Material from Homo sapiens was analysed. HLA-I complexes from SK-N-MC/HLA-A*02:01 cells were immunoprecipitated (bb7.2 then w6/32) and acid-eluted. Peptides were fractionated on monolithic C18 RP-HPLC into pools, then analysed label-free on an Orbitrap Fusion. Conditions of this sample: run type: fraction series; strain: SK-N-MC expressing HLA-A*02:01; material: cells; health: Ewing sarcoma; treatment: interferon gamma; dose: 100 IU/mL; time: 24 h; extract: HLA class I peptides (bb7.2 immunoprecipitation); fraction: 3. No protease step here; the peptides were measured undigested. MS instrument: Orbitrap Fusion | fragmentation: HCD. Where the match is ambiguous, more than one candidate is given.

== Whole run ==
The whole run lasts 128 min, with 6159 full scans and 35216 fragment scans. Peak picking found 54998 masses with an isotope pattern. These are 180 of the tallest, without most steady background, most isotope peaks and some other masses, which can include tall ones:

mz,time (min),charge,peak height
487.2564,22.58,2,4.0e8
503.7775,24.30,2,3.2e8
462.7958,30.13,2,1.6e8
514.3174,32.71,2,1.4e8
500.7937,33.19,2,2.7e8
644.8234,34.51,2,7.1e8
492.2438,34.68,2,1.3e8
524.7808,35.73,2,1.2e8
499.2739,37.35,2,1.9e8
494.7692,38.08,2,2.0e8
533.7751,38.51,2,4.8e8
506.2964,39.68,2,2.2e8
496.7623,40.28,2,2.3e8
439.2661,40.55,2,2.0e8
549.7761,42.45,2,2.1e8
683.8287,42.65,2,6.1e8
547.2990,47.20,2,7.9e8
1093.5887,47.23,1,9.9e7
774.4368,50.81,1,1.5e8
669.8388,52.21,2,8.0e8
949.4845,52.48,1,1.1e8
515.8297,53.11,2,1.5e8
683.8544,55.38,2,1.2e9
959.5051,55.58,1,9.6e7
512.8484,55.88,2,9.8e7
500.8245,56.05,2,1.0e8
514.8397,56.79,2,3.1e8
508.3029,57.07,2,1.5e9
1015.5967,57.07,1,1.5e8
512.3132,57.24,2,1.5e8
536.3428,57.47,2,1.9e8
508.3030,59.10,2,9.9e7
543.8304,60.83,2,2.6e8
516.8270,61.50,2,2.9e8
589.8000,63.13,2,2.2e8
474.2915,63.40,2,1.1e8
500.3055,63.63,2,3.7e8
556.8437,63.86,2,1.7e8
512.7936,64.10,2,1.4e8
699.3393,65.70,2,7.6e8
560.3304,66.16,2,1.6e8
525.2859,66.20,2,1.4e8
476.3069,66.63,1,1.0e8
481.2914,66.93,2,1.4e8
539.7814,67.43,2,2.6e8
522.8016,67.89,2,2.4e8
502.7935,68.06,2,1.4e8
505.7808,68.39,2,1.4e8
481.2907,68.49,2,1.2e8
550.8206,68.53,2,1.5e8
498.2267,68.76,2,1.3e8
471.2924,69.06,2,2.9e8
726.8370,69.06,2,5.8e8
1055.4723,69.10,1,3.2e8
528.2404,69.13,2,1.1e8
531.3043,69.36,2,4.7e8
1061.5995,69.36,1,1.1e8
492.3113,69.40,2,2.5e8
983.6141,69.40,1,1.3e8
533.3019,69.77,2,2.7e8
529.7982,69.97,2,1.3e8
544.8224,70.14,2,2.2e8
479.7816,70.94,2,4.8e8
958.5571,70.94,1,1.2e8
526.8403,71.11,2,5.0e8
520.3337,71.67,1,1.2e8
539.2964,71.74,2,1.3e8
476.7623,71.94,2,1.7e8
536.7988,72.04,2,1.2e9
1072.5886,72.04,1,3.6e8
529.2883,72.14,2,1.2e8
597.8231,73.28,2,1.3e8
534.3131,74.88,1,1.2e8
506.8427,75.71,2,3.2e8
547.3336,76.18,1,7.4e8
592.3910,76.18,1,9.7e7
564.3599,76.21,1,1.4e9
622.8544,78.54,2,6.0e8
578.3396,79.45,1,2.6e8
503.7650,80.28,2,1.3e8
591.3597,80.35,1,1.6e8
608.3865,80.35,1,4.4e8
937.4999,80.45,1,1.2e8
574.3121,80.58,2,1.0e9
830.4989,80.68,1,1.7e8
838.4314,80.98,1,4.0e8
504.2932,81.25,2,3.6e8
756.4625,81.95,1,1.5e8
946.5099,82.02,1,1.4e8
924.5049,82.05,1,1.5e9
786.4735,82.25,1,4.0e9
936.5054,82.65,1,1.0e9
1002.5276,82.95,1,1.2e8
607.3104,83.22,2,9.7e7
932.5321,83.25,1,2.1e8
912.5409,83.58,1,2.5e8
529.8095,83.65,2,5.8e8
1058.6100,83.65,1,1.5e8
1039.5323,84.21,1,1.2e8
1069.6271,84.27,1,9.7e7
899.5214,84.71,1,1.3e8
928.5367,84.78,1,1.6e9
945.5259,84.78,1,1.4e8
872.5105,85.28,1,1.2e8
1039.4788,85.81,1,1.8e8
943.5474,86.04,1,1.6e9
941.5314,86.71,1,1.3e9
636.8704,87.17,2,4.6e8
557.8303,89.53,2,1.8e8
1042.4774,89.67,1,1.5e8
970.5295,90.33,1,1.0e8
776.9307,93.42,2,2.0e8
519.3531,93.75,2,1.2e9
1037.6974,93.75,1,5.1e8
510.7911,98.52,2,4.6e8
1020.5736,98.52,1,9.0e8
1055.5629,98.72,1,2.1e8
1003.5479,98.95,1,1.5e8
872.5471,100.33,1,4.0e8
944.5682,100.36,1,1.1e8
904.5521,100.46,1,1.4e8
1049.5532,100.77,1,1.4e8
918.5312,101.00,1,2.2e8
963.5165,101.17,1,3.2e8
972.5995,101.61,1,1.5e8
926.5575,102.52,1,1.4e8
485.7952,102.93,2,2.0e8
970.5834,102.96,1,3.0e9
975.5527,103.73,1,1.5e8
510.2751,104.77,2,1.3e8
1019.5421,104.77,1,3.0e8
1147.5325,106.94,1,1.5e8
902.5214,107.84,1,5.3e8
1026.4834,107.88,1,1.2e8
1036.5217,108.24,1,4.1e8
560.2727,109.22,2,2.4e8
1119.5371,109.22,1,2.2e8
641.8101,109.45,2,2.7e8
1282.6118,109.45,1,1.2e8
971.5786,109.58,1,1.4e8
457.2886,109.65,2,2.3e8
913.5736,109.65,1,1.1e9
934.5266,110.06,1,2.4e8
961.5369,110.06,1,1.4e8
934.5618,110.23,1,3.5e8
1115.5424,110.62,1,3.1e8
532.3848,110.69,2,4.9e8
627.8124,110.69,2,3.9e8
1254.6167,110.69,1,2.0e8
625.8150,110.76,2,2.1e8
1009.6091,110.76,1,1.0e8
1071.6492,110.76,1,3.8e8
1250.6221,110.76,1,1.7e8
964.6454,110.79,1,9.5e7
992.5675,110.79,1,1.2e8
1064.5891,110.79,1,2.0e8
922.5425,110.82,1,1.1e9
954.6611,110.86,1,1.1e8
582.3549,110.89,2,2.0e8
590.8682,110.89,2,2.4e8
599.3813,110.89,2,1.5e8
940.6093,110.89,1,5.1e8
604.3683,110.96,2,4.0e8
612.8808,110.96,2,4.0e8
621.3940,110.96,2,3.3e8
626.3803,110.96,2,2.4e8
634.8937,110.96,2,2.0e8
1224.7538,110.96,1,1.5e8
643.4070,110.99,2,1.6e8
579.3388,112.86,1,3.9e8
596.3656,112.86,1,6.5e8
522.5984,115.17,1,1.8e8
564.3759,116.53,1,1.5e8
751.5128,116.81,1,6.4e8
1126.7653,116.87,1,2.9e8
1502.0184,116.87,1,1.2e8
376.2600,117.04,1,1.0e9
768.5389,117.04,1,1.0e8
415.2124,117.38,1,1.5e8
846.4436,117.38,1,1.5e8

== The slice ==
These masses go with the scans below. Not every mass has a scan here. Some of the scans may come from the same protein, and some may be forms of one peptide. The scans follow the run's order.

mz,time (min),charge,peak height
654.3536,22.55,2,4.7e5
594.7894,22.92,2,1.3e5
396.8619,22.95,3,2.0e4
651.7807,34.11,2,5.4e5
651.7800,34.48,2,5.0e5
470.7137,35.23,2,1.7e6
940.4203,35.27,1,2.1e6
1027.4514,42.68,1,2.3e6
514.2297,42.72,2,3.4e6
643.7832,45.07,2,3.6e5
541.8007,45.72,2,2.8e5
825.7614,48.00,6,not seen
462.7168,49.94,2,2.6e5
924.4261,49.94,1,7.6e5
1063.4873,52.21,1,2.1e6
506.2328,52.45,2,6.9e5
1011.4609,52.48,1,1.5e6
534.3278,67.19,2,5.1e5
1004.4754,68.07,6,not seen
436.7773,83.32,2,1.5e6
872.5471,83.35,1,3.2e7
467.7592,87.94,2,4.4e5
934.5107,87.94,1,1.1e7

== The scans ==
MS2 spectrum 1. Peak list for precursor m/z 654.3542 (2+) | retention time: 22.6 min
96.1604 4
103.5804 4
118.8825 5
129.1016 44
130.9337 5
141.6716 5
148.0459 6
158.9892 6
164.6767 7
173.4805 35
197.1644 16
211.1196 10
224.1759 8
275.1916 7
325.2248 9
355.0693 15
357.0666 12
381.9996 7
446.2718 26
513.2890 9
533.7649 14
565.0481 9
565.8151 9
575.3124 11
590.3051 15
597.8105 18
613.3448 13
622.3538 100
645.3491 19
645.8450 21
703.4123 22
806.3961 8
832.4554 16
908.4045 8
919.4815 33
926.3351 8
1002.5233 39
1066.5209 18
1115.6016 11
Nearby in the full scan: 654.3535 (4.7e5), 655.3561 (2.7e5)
Peak annotations: y4 at 446.2718, y5 +E at 575.3124, y6 +K at 703.4123, y7 +E at 832.4554, y8 +S at 919.4815, y9 +M[Oxidation] at 1066.5209, y9(2+) at 533.7649, y10(2+) +L at 590.3051, y9-64 at 1002.5233, y10-64 at 1115.6016, b2-18 at 224.1759, b3-64 at 325.2248, parent-64(2+) at 622.3538, parent-18(2+) at 645.3491, parent-17(2+) at 645.8450
Top hit: KLM[Oxidation]SEKEARSI 0.99
From: Serine/threonine-protein kinase tousled-like 2 (TLK2, Q86UE8) (or a close relative)

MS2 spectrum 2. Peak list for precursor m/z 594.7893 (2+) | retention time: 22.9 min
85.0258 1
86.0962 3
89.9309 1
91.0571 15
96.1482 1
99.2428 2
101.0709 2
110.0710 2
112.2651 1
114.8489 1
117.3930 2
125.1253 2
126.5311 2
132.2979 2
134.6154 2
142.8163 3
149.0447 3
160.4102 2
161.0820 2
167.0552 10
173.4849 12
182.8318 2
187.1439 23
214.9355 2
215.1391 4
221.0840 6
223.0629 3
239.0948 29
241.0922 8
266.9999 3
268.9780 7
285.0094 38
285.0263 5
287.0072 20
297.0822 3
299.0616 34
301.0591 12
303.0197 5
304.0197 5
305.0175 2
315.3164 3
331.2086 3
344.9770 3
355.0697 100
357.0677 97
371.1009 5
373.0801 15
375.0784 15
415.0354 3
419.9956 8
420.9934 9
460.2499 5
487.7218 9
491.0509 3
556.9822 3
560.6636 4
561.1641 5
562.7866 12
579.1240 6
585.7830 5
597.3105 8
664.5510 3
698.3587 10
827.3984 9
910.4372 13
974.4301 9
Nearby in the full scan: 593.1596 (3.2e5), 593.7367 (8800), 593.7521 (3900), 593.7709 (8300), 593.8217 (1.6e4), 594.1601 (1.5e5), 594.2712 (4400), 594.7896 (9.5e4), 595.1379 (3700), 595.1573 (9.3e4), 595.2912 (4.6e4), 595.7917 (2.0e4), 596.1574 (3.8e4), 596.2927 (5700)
Peak annotations: y3 +RGV at 331.2086, y4 +E at 460.2499, y5 +H at 597.3105, y6 +T at 698.3587, y7 +E at 827.3984, y8 +M[Oxidation] at 974.4301, y8(2+) at 487.7218, b2 +TL at 215.1391, y8-64 at 910.4372, a2 at 187.1439, parent-64(2+) at 562.7866, parent-18(2+) at 585.7830, imm L/I at 86.0962, imm H at 110.0710
Top hit: TLM[Oxidation]ETHERGV 0.90
From: 3-hydroxy-3-methylglutaryl-coenzyme A reductase (HMGCR, P04035)

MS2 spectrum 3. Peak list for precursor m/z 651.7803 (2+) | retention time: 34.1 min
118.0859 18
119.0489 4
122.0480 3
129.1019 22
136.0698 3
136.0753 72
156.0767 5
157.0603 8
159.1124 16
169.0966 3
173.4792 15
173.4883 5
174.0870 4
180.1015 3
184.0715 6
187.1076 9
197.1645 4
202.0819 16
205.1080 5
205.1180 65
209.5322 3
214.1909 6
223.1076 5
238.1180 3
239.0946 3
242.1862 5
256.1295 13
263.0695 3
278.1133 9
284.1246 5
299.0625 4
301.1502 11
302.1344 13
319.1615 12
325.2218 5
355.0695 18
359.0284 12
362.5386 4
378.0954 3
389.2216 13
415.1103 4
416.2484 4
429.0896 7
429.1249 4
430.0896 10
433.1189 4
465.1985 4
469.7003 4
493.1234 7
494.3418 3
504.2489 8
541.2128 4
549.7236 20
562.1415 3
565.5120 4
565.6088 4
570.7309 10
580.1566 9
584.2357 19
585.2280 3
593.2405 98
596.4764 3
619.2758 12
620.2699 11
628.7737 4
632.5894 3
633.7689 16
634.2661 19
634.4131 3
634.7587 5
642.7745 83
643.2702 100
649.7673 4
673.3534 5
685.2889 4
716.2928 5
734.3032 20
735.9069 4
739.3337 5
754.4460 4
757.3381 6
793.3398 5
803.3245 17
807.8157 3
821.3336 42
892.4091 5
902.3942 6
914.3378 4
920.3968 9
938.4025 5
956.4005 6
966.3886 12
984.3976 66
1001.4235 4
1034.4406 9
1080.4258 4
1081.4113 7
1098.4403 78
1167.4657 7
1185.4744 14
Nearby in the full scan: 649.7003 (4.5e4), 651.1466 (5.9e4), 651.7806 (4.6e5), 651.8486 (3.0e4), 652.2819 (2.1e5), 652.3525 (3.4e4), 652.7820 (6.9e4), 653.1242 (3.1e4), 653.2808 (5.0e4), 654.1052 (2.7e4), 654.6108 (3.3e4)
Peak annotations: y1 +V at 118.0859, y2 +S at 205.1180, y3 +N at 319.1615, y8 at 914.3378, b2 +KI at 242.1862, b3 +M[Oxidation] at 389.2216, b4 +D at 504.2489, b5 +D at 619.2758, b6 +D at 734.3032, b7 +S at 821.3336, b8 +Y at 984.3976, b9 +N at 1098.4403, b9(2+) at 549.7236, b10 +S at 1185.4744, b10(2+) at 593.2405, y2-18 at 187.1076, y3-18 at 301.1502, y3-17 at 302.1344, y4-17 at 465.1985, b3-64 at 325.2218, b6-18 at 716.2928, b7-64 at 757.3381, b7-18 at 803.3245, b8-64 at 920.3968, b8-18 at 966.3886, b9-64 at 1034.4406, b9-18 at 1080.4258, b9-17 at 1081.4113, b9-17(2+) at 541.2128, b10-18 at 1167.4657, b10-18(2+) at 584.2357, a2 at 214.1909, a7 at 793.3398, a8 at 956.4005, parent-18(2+) at 642.7745, parent-17(2+) at 643.2702, internal NS-28 at 174.0870, internal NS-18 at 184.0715, internal NS at 202.0819, internal M[Oxidation]D at 263.0695, internal YN at 278.1133, internal M[Oxidation]DD at 378.0954, internal DDDS at 433.1189, internal M[Oxidation]DDD at 493.1234, imm Y at 136.0753
Top hit: KIM[Oxidation]DDDSYNSV 0.99
From: Serine/threonine-protein kinase tousled-like 2 (TLK2, Q86UE8)

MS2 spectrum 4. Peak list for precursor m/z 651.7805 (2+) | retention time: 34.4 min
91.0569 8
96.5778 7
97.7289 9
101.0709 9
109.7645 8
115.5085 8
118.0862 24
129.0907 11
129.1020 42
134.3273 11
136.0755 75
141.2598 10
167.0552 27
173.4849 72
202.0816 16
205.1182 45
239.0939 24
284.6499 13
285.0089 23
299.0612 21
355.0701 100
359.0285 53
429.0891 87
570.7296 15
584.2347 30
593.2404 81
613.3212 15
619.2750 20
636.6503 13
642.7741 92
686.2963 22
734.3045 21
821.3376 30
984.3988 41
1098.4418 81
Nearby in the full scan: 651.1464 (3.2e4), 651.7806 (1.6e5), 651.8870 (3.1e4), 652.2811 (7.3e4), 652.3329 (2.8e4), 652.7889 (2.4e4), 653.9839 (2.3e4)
The same precursor as scan 3 and at about the same time. Recurring here: that scan's b5, b6, b7, b8, b9, b10(2+), y1 and y2.
Peak annotations: y1 +V at 118.0862, y2 +S at 205.1182, b5 at 619.2750, b6 +D at 734.3045, b7 +S at 821.3376, b8 +Y at 984.3988, b9 +N at 1098.4418, b10(2+) +S at 593.2404, b10-18(2+) at 584.2347, parent-18(2+) at 642.7741, internal NS at 202.0816, imm Y at 136.0755
Top hit: KIM[Oxidation]DDDSYNSV 0.99
From: Serine/threonine-protein kinase tousled-like 2 (TLK2, Q86UE8)

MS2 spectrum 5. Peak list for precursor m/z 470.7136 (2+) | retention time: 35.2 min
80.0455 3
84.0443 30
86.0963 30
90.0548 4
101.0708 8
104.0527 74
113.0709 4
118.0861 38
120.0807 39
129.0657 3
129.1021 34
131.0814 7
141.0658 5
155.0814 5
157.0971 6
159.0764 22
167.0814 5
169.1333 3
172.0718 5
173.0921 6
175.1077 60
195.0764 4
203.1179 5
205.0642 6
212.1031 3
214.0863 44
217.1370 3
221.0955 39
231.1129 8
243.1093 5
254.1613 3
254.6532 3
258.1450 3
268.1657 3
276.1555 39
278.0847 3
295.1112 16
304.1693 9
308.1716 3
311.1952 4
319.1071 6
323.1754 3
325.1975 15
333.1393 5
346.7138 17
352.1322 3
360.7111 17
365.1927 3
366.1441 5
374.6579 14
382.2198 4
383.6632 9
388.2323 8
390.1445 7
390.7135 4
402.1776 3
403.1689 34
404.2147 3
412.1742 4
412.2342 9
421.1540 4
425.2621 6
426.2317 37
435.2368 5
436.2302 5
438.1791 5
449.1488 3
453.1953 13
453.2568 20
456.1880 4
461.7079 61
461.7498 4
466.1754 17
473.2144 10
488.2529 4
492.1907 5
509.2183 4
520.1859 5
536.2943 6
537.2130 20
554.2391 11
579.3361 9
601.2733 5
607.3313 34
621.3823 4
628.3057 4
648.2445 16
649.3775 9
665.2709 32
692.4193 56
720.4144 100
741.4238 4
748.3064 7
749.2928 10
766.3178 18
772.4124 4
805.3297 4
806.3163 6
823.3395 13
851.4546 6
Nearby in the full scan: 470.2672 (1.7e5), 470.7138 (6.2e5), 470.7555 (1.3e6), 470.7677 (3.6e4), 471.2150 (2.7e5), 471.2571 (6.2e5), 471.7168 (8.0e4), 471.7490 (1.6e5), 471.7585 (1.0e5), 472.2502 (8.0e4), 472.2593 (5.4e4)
Peak annotations: y1 +V at 118.0861, y2 +G at 175.1077, y3 +T at 276.1555, y4 +Q at 404.2147, b2 +FM[Oxidation] at 295.1112, b3 +G at 352.1322, b4 +N at 466.1754, b5 +A at 537.2130, b6 +Q at 665.2709, b7 +T at 766.3178, b8 +G at 823.3395, y2-18 at 157.0971, y3-18 at 258.1450, y7-18 at 628.3057, b2-64 at 231.1129, b4-64 at 402.1776, b4-17 at 449.1488, b5-64 at 473.2144, b5-17 at 520.1859, b6-64 at 601.2733, b6-17 at 648.2445, b7-18 at 748.3064, b7-17 at 749.2928, b8-18 at 805.3297, b8-17 at 806.3163, a4 at 438.1791, a5 at 509.2183, parent-18(2+) at 461.7079, internal GNA at 243.1093, internal M[Oxidation]GN at 319.1071, internal M[Oxidation]GNA at 390.1445, imm Q-17 at 84.0443, imm Q at 101.0708, imm M at 104.0527, imm F at 120.0807
Top hit: FM[Oxidation]GNAQTGV 0.99
From: Stromal membrane-associated protein 1 (SMAP1, Q8IYB5)

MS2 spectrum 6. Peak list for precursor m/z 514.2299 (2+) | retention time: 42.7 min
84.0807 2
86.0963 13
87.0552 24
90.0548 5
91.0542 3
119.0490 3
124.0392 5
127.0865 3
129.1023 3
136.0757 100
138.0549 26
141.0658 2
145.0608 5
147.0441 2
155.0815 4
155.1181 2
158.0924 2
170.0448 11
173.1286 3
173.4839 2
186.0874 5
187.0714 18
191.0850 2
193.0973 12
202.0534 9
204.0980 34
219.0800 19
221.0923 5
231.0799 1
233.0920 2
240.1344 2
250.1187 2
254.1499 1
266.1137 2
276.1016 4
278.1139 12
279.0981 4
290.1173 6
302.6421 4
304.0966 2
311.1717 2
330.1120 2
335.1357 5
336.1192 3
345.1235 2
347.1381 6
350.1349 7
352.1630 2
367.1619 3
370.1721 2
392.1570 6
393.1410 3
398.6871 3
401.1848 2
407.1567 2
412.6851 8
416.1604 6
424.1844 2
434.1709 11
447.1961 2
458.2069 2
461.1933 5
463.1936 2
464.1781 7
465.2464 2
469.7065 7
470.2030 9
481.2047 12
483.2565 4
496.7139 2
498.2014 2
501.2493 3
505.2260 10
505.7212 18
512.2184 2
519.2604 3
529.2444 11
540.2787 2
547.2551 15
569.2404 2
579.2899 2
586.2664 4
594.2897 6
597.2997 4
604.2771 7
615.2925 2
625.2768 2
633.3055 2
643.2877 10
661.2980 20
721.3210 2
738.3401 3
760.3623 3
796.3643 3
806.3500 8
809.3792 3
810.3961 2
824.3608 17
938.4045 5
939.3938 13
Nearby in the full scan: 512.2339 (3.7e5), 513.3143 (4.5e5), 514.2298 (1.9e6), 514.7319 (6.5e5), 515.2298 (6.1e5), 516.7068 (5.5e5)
Peak annotations: y1 +A at 90.0548, y2 +N at 204.0980, y3 +Y at 367.1619, y4 +G at 424.1844, y5 +G at 481.2047, y6 +I at 594.2897, y8 +GS at 738.3401, y9 +A at 809.3792, b2 +AM[Oxidation] at 219.0800, b3 +A at 290.1173, b4 +G at 347.1381, b5 +S at 434.1709, b6 +I at 547.2551, b7 +G at 604.2771, b8 +G at 661.2980, b9 +Y at 824.3608, b10 +N at 938.4045, y2-18 at 186.0874, y2-17 at 187.0714, y3-17 at 350.1349, y4-17 at 407.1567, y5-17 at 464.1781, y8-17 at 721.3210, y10-17 at 939.3938, b2-64 at 155.0815, b5-64 at 370.1721, b5-18 at 416.1604, b6-64 at 483.2565, b6-18 at 529.2444, b7-64 at 540.2787, b7-18 at 586.2664, b8-64 at 597.2997, b8-18 at 643.2877, b9-64 at 760.3623, b9-18 at 806.3500, a2 at 191.0850, a6 at 519.2604, a8 at 633.3055, a9 at 796.3643, parent-18(2+) at 505.2260, parent-17(2+) at 505.7212, internal GS at 145.0608, internal GY-28 at 193.0973, internal GY at 221.0923, internal YN-28 at 250.1187, internal M[Oxidation]AG at 276.1016, internal YN at 278.1139, internal GYN at 335.1357, internal GGYN at 392.1570, imm L/I at 86.0963, imm N at 87.0552, imm Y at 136.0757
Top hit: AM[Oxidation]AGSIGGYNA 0.99
From: 3-hydroxy-3-methylglutaryl-coenzyme A reductase (HMGCR, P04035)

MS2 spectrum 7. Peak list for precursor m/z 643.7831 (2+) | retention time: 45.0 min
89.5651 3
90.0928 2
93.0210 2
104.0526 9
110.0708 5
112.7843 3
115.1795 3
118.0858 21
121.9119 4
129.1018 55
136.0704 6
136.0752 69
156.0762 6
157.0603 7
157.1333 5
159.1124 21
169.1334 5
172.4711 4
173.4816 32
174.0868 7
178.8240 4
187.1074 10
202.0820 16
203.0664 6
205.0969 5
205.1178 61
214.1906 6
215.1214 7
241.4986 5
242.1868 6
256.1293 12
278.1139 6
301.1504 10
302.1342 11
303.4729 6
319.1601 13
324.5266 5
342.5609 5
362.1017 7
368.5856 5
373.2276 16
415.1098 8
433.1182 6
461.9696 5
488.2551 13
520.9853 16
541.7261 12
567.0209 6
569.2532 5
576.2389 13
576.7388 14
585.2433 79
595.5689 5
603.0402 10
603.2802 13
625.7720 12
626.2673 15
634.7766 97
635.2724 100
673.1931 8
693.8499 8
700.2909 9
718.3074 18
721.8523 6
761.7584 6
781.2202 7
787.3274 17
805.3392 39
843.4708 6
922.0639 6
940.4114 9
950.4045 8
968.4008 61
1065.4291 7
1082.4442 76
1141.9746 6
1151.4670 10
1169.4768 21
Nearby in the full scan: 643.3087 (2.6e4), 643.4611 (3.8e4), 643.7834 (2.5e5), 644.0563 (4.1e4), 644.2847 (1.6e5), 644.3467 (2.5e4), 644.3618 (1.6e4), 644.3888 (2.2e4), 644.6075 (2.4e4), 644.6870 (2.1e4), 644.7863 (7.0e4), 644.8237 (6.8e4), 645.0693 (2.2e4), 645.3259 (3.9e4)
Compared with scan 3, this peptide measures about 15.99 Da lighter. Recurring here: scan 3's b2, y1, y2 and y3. Moved by the same mass: scan 3's b3 to 373.2276, b4 to 488.2551, b5 to 603.2802, b6 to 718.3074, b7 to 805.3392.
Peak annotations: y1 +V at 118.0858, y2 +S at 205.1178, y3 +N at 319.1601, y5 +SY at 569.2532, b2 +KI at 242.1868, b3 +M at 373.2276, b4 +D at 488.2551, b5 +D at 603.2802, b6 +D at 718.3074, b7 +S at 805.3392, b8 +Y at 968.4008, b9 +N at 1082.4442, b9(2+) at 541.7261, b10 +S at 1169.4768, b10(2+) at 585.2433, y2-18 at 187.1074, y3-18 at 301.1504, y3-17 at 302.1342, b6-18 at 700.2909, b7-18 at 787.3274, b10-18 at 1151.4670, b10-18(2+) at 576.2389, a2 at 214.1906, a8 at 940.4114, parent-18(2+) at 634.7766, parent-17(2+) at 635.2724, internal NS-28 at 174.0868, internal NS at 202.0820, internal DS at 203.0664, internal YN at 278.1139, internal MDD at 362.1017, internal DDDS at 433.1182, imm M at 104.0526, imm Y at 136.0752, b10-18(2+) M+1 at 576.7388
Top hit: KIMDDDSYNSV 0.99
From: Serine/threonine-protein kinase tousled-like 2 (TLK2, Q86UE8)

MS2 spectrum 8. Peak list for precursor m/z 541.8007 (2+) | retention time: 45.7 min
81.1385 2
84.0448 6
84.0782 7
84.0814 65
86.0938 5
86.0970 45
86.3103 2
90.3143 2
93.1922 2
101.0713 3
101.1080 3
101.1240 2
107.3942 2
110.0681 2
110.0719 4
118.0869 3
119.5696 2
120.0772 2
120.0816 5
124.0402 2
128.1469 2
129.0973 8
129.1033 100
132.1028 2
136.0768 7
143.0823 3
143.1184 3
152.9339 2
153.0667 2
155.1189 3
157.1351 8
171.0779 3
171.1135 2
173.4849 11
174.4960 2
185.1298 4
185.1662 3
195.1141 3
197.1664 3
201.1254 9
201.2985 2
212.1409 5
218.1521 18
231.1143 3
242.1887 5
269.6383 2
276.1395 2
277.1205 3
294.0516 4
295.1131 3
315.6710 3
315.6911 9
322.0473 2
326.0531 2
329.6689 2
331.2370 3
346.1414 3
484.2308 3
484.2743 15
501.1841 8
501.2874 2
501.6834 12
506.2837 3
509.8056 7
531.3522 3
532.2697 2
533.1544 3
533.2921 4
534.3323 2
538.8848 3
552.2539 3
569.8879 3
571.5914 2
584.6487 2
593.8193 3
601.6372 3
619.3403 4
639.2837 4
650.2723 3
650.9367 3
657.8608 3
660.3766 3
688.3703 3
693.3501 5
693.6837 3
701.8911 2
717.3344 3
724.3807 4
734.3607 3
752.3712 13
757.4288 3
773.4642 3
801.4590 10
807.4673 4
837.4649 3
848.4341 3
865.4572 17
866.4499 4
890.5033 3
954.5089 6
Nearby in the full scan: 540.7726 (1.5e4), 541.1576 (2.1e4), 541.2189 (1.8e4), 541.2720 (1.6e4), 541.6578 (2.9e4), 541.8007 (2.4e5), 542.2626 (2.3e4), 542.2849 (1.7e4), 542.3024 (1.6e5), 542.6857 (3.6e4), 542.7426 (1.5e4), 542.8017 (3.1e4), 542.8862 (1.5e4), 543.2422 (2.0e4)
Peak annotations: y2 +KA at 218.1521, y3 +L at 331.2370, y5 +SI at 531.3522, y7 +FE at 807.4673, y8 +M[Oxidation] at 954.5089, b2 +KM[Oxidation] at 276.1395, b4 +FE at 552.2539, b5 +S at 639.2837, b6 +I at 752.3712, b7 +L at 865.4572, y2-17 at 201.1254, y8-64 at 890.5033, b2-64 at 212.1409, b6-64 at 688.3703, b6-18 at 734.3607, b7-64 at 801.4590, b7-17 at 848.4341, a1 at 101.1080, a6 at 724.3807, a7 at 837.4649, parent-64(2+) at 509.8056, parent-17(2+) at 533.2921, imm E-18 at 84.0448, imm K-17 at 84.0814, imm L/I at 86.0970, imm F at 120.0816
Top hit: KM[Oxidation]FESILKA 0.99
From: ATP-binding cassette sub-family C member 4 (ABCC4, O15439)

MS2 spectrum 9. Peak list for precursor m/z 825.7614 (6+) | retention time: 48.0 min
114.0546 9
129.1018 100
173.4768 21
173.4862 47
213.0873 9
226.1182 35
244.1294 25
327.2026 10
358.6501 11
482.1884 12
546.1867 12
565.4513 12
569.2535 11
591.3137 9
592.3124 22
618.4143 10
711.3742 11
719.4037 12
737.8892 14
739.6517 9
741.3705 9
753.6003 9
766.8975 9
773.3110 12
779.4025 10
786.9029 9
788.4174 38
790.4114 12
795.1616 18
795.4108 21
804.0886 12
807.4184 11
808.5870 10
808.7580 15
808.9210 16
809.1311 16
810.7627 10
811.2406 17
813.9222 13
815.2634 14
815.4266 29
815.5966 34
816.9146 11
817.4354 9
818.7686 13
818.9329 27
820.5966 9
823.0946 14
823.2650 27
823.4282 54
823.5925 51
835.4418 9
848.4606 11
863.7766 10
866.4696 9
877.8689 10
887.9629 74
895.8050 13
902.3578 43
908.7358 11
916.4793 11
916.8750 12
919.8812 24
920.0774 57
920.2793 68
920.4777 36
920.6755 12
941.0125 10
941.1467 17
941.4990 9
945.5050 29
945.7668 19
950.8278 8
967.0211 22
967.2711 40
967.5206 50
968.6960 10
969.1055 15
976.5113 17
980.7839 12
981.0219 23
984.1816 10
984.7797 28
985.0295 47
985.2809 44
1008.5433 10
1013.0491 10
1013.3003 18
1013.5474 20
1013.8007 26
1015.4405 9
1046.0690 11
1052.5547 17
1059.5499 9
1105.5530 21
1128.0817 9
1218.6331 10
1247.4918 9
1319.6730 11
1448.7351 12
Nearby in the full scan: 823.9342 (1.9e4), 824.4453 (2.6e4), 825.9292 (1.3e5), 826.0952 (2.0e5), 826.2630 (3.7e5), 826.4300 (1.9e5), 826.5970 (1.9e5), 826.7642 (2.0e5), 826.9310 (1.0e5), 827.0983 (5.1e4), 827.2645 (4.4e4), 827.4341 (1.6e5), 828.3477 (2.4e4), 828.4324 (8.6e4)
Peak annotations: none made
Top hit: none found

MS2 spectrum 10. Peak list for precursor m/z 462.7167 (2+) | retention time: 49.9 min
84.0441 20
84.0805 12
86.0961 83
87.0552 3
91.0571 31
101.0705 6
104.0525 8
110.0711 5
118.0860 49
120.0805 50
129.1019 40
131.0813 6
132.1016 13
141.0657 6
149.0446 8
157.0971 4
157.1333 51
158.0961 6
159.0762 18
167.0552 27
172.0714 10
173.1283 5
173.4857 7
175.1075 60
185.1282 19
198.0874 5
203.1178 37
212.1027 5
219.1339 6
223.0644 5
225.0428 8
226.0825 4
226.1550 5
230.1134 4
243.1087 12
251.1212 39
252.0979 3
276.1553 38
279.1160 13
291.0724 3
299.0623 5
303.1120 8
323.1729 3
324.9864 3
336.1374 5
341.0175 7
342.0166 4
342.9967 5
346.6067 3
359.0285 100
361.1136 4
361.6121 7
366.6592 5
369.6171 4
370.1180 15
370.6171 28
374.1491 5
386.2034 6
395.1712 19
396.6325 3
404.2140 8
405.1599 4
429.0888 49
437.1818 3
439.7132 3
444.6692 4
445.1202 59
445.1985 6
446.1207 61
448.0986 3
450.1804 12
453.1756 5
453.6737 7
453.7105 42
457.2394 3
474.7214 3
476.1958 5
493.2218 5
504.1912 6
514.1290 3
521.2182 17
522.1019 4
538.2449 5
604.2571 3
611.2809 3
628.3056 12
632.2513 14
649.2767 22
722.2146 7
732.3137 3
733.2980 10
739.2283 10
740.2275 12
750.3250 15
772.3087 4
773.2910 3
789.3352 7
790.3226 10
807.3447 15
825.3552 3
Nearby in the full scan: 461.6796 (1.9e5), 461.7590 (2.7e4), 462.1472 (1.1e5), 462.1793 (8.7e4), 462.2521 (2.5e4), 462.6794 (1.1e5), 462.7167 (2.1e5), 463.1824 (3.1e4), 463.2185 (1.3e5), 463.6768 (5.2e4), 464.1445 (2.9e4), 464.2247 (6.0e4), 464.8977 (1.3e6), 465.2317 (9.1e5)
Against scan 5, this peptide measures about 15.99 Da lighter. The peaks in common include scan 5's y1, y2, y3 and y4. Moved by the same mass: scan 5's b2 to 279.1160, b3 to 336.1374, b4 to 450.1804, b5 to 521.2182, b6 to 649.2767.
Peak annotations: y1 +V at 118.0860, y2 +G at 175.1075, y3 +T at 276.1553, y4 +Q at 404.2140, b2 +FM at 279.1160, b3 +G at 336.1374, b4 +N at 450.1804, b5 +A at 521.2182, b6 +Q at 649.2767, b7 +T at 750.3250, b8 +G at 807.3447, y2-18 at 157.0971, y4-18 at 386.2034, y5-18 at 457.2394, y7-18 at 628.3056, b5-17 at 504.1912, b6-17 at 632.2513, b7-18 at 732.3137, b7-17 at 733.2980, b8-18 at 789.3352, b8-17 at 790.3226, a2 at 251.1212, a5 at 493.2218, parent-18(2+) at 453.7105, internal GNA at 243.1087, internal MGN at 303.1120, internal MGNA at 374.1491, imm Q-17 at 84.0441, imm N at 87.0552, imm Q at 101.0705, imm M at 104.0525, imm F at 120.0805
Top hit: FMGNAQTGV 0.99
From: Stromal membrane-associated protein 1 (SMAP1, Q8IYB5)

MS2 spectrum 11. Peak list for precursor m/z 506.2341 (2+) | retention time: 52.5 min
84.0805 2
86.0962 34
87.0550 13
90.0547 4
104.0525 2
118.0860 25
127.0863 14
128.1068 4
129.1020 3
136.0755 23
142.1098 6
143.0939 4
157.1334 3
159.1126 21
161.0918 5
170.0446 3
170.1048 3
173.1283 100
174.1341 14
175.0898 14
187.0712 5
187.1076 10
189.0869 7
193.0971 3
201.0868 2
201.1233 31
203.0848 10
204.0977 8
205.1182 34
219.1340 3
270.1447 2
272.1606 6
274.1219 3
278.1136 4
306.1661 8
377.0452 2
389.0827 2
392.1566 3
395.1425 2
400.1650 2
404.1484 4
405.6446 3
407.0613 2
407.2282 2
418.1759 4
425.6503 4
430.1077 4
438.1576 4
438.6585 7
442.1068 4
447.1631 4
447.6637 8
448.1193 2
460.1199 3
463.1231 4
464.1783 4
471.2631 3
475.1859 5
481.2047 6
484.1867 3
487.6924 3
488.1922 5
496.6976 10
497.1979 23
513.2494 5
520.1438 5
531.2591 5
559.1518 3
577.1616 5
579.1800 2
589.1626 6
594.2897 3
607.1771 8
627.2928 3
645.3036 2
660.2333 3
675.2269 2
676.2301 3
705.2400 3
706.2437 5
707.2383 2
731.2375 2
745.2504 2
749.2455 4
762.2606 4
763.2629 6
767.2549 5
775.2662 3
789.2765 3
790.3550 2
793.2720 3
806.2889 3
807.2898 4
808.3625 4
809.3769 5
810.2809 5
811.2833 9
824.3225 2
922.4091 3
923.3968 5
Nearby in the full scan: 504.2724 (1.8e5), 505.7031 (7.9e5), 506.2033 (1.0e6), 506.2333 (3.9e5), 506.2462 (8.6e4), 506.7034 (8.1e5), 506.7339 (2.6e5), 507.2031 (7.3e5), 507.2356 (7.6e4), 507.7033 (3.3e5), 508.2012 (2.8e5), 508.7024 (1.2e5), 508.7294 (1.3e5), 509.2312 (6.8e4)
Compared with scan 6, the neutral mass is about 15.99 Da lighter. The peaks in common include scan 6's y1, y2, y5, y6 and y9. Shifted by that mass: scan 6's b2 to 203.0848, b3 to 274.1219, b5 to 418.1759, b6 to 531.2591, b8 to 645.3036.
Peak annotations: y1 +A at 90.0547, y2 +N at 204.0977, y5 +GGY at 481.2047, y6 +I at 594.2897, y9 +AGS at 809.3769, b2 +AM at 203.0848, b3 +A at 274.1219, b5 +GS at 418.1759, b6 +I at 531.2591, b8 +GG at 645.3036, b9 +Y at 808.3625, b10 +N at 922.4091, y2-17 at 187.0712, y5-17 at 464.1783, y10-17 at 923.3968, b5-18 at 400.1650, b6-18 at 513.2494, b8-18 at 627.2928, b9-18 at 790.3550, a2 at 175.0898, internal GGY at 278.1136, internal GGYN at 392.1566, imm L/I at 86.0962, imm N at 87.0550, imm M at 104.0525, imm Y at 136.0755
Top hit: AMAGSIGGYNA 0.99
From: 3-hydroxy-3-methylglutaryl-coenzyme A reductase (HMGCR, P04035)

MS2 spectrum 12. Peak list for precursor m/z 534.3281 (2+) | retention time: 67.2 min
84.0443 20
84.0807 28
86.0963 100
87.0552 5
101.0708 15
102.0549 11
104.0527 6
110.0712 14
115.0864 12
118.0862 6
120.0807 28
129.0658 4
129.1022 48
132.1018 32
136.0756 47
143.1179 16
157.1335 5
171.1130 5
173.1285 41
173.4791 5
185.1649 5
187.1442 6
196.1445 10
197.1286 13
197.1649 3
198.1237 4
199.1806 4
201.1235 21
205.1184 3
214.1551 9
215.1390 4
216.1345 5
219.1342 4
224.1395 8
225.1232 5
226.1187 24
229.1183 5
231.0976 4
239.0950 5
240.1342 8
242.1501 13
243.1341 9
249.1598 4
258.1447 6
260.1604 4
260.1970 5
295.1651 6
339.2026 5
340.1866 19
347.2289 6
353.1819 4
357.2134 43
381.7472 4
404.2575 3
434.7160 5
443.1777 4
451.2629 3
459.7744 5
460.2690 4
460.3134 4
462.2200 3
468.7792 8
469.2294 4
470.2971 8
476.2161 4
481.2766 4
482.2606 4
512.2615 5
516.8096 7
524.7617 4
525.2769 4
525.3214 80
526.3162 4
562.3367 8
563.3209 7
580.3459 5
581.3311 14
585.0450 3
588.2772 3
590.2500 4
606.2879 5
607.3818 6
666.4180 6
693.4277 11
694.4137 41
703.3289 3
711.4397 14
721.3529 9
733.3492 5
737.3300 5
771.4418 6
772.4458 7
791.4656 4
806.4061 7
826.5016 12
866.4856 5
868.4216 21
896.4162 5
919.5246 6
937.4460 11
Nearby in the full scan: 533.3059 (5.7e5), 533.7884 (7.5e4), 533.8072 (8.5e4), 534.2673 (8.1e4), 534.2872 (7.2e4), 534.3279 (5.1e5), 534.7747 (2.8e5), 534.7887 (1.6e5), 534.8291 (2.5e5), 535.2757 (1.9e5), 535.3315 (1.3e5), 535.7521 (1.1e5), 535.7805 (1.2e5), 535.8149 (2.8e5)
Peak annotations: y1 +L at 132.1018, y2 +Q at 260.1604, y3 +P at 357.2134, y4 +L at 470.2971, y7 +EKV at 826.5016, b2 +QL at 242.1501, b6 at 711.4397, b8(2+) +PQ at 468.7792, y2-17 at 243.1341, y3-18 at 339.2026, y3-17 at 340.1866, b2-18 at 224.1395, b2-17 at 225.1232, b3-18 at 353.1819, b4-18 at 481.2766, b4-17 at 482.2606, b5-18 at 580.3459, b5-17 at 581.3311, b6-18 at 693.4277, b6-17 at 694.4137, b7-17 at 791.4656, b8-17 at 919.5246, b8-18(2+) at 459.7744, b8-17(2+) at 460.2690, a1 at 101.0708, a2 at 214.1551, parent-18(2+) at 525.3214, internal PQ-28 at 198.1237, internal PQ at 226.1187, internal EK-18 at 240.1342, internal EK at 258.1447, imm E-18 at 84.0443, imm K-17 at 84.0807, imm L/I at 86.0963, imm E at 102.0549
Top hit: QLEKVLPQL 0.99
From: Centromere protein X (CENPX, A8MT69)

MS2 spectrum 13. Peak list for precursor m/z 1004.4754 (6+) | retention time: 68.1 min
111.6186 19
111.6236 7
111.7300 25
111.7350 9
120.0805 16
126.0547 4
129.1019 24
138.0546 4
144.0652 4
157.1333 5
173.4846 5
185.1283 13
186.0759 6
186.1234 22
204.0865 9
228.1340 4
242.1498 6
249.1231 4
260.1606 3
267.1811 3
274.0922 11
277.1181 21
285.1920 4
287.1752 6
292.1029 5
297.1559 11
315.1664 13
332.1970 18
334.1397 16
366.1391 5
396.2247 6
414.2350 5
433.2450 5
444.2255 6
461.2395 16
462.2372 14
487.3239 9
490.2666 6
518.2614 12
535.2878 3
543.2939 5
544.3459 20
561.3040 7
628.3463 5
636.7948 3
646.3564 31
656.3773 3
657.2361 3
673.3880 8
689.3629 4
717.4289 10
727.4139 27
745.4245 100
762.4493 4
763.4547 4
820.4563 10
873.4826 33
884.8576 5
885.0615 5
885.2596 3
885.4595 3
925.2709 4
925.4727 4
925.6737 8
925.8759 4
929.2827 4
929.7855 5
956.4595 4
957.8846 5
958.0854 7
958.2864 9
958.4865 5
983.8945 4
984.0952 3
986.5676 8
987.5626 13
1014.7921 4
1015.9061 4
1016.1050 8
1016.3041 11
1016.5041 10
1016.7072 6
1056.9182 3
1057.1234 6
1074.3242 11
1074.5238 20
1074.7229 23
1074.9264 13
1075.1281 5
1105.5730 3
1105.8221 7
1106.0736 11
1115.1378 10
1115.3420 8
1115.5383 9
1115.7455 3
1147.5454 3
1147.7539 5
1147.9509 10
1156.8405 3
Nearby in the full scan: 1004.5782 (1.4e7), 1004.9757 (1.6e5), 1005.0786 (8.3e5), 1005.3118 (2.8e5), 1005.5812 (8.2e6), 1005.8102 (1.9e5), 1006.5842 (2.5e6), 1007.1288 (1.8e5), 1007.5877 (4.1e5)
Peak annotations: none made
Top hit: unidentified

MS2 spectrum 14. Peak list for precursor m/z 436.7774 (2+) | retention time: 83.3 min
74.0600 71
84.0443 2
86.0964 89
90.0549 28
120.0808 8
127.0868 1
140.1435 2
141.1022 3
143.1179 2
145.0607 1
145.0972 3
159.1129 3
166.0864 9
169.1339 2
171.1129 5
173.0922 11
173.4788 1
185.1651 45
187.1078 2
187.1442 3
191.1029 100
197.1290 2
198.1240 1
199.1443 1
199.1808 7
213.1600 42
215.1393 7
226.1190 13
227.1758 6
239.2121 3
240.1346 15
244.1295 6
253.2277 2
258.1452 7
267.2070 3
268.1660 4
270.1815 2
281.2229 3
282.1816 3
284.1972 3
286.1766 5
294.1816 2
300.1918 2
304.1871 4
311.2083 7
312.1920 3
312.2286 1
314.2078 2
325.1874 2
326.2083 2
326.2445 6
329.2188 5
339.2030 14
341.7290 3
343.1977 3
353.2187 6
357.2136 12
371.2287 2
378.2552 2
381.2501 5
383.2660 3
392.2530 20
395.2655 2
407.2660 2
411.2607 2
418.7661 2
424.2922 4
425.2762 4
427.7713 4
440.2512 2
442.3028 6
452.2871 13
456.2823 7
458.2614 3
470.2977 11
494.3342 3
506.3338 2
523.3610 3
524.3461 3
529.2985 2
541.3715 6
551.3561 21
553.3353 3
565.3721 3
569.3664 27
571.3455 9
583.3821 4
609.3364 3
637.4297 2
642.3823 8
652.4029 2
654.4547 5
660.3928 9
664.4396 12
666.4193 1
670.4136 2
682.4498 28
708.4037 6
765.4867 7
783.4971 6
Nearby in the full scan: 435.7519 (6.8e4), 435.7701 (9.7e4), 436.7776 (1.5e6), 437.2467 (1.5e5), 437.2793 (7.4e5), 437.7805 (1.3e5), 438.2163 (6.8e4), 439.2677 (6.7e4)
Peak annotations: y1 +A at 90.0549, y2 +T at 191.1029, y3 +I at 304.1871, y7 at 660.3928, b2 +VL at 213.1600, b3 +L at 326.2445, b4 +G at 383.2660, b5 +S at 470.2977, b6 +V at 569.3664, b7 +I at 682.4498, b8 +T at 783.4971, y2-18 at 173.0922, y3-18 at 286.1766, y6-18 at 529.2985, y7-18 at 642.3823, b5-18 at 452.2871, b6-18 at 551.3561, b7-18 at 664.4396, b8-18 at 765.4867, a2 at 185.1651, a5 at 442.3028, a6 at 541.3715, a7 at 654.4547, parent-18(2+) at 427.7713, internal LG-28 at 143.1179, internal GS at 145.0607, internal SV-28 at 159.1129, internal LG at 171.1129, internal SV at 187.1078, internal IT-28 at 187.1442, internal IT-18 at 197.1290, internal LL-28 at 199.1808, internal IT at 215.1393, internal GSV-18 at 226.1190, internal LL at 227.1758, internal LGS-18 at 240.1346, internal GSV at 244.1295, internal LGS at 258.1452, internal SVI-18 at 282.1816, internal LLG at 284.1972, internal SVI at 300.1918, internal VIT at 314.2078, internal LGSV at 357.2136, internal LLGS at 371.2287, imm T at 74.0600, imm L/I at 86.0964
Top hit: VLLGSVITA 0.99
From: ATP-binding cassette sub-family C member 4 (ABCC4, O15439)

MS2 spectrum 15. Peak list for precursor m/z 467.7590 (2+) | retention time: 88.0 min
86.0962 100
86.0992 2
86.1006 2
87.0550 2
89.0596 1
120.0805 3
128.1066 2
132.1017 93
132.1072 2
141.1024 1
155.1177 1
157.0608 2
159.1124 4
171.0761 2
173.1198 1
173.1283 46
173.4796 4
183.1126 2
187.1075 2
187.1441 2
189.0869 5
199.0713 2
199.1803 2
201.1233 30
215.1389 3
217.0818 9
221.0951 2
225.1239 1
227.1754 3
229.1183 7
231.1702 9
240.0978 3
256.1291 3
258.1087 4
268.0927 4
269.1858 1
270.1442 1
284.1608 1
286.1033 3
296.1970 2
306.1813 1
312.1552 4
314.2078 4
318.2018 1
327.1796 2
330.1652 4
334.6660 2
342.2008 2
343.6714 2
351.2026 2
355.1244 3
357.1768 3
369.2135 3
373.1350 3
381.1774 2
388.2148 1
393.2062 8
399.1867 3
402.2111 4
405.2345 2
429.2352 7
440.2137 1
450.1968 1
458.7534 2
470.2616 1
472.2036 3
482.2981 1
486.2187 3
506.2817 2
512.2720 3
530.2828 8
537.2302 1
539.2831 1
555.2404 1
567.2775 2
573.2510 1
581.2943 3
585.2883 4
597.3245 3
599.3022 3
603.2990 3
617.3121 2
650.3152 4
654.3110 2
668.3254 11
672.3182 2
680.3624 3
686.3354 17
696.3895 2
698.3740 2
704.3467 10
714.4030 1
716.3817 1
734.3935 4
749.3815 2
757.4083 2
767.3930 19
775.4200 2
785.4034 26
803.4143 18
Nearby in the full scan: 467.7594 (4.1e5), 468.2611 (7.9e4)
Peak annotations: y1 +L at 132.1017, y2 +V at 231.1702, y3 +S at 318.2018, y4 +S at 405.2345, y5 +T at 506.2817, y7 +LD at 734.3935, b2 +SL at 201.1233, b3 +L at 314.2078, b4 +D at 429.2352, b5 +T at 530.2828, b6 +S at 617.3121, b7 +S at 704.3467, b8 +V at 803.4143, y6-18 at 603.2990, y7-18 at 716.3817, b2-18 at 183.1126, b3-18 at 296.1970, b5-18 at 512.2720, b6-18 at 599.3022, b7-18 at 686.3354, b8-18 at 785.4034, a2 at 173.1283, a8 at 775.4200, parent-18(2+) at 458.7534, internal SV-28 at 159.1124, internal TS-18 at 171.0761, internal SV at 187.1075, internal TS at 189.0869, internal DT-18 at 199.0713, internal LL-28 at 199.1803, internal DT at 217.0818, internal LL at 227.1754, internal LD at 229.1183, internal LDT-18 at 312.1552, internal LDT at 330.1652, internal LLD at 342.2008, imm L/I at 86.0962
Top hit: SLLDTSSVL 0.99
From: 3-hydroxy-3-methylglutaryl-coenzyme A reductase (HMGCR, P04035)

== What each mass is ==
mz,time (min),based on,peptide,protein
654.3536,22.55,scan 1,KLM[Oxidation]SEKEARSI,TLK2 (or a close relative)
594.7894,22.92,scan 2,TLM[Oxidation]ETHERGV,HMGCR
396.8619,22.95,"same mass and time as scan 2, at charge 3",TLM[Oxidation]ETHERGV,HMGCR
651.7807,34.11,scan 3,KIM[Oxidation]DDDSYNSV,TLK2
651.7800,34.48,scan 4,KIM[Oxidation]DDDSYNSV,TLK2
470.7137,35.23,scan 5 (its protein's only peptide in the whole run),FM[Oxidation]GNAQTGV,SMAP1 (rests on one peptide)
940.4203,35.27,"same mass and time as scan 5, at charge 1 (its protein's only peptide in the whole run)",FM[Oxidation]GNAQTGV,SMAP1 (rests on one peptide)
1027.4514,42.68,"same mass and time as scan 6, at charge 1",AM[Oxidation]AGSIGGYNA,HMGCR
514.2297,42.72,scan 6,AM[Oxidation]AGSIGGYNA,HMGCR
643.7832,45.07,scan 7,KIMDDDSYNSV,TLK2
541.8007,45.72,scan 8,KM[Oxidation]FESILKA,ABCC4
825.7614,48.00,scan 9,unknown,-
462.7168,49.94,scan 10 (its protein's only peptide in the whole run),FMGNAQTGV,SMAP1 (rests on one peptide)
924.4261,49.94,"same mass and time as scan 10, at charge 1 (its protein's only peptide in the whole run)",FMGNAQTGV,SMAP1 (rests on one peptide)
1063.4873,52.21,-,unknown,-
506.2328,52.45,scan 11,AMAGSIGGYNA,HMGCR
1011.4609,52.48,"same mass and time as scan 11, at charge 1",AMAGSIGGYNA,HMGCR
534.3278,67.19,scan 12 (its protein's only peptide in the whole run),QLEKVLPQL,CENPX (rests on one peptide)
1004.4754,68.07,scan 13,unknown,-
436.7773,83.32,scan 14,VLLGSVITA,ABCC4
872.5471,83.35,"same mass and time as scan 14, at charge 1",VLLGSVITA,ABCC4
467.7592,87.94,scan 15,SLLDTSSVL,HMGCR
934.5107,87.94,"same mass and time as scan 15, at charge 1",SLLDTSSVL,HMGCR

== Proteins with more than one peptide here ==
- Scans 1, 3, 4 and 7: 2 peptides of Serine/threonine-protein kinase tousled-like 2 (TLK2, Q86UE8). These scans cover residues 560-570 and 618-628 of its 772 residues. 1 of the peptides could also come from a close relative.
- Scans 2, 6, 11 and 15: 3 peptides of 3-hydroxy-3-methylglutaryl-coenzyme A reductase (HMGCR, P04035). These scans cover residues 421-429, 483-492 and 741-751 of its 888 residues.
- Scans 8 and 14: 2 peptides of ATP-binding cassette sub-family C member 4 (ABCC4, O15439). These scans cover residues 340-348 and 800-808 of its 1325 residues.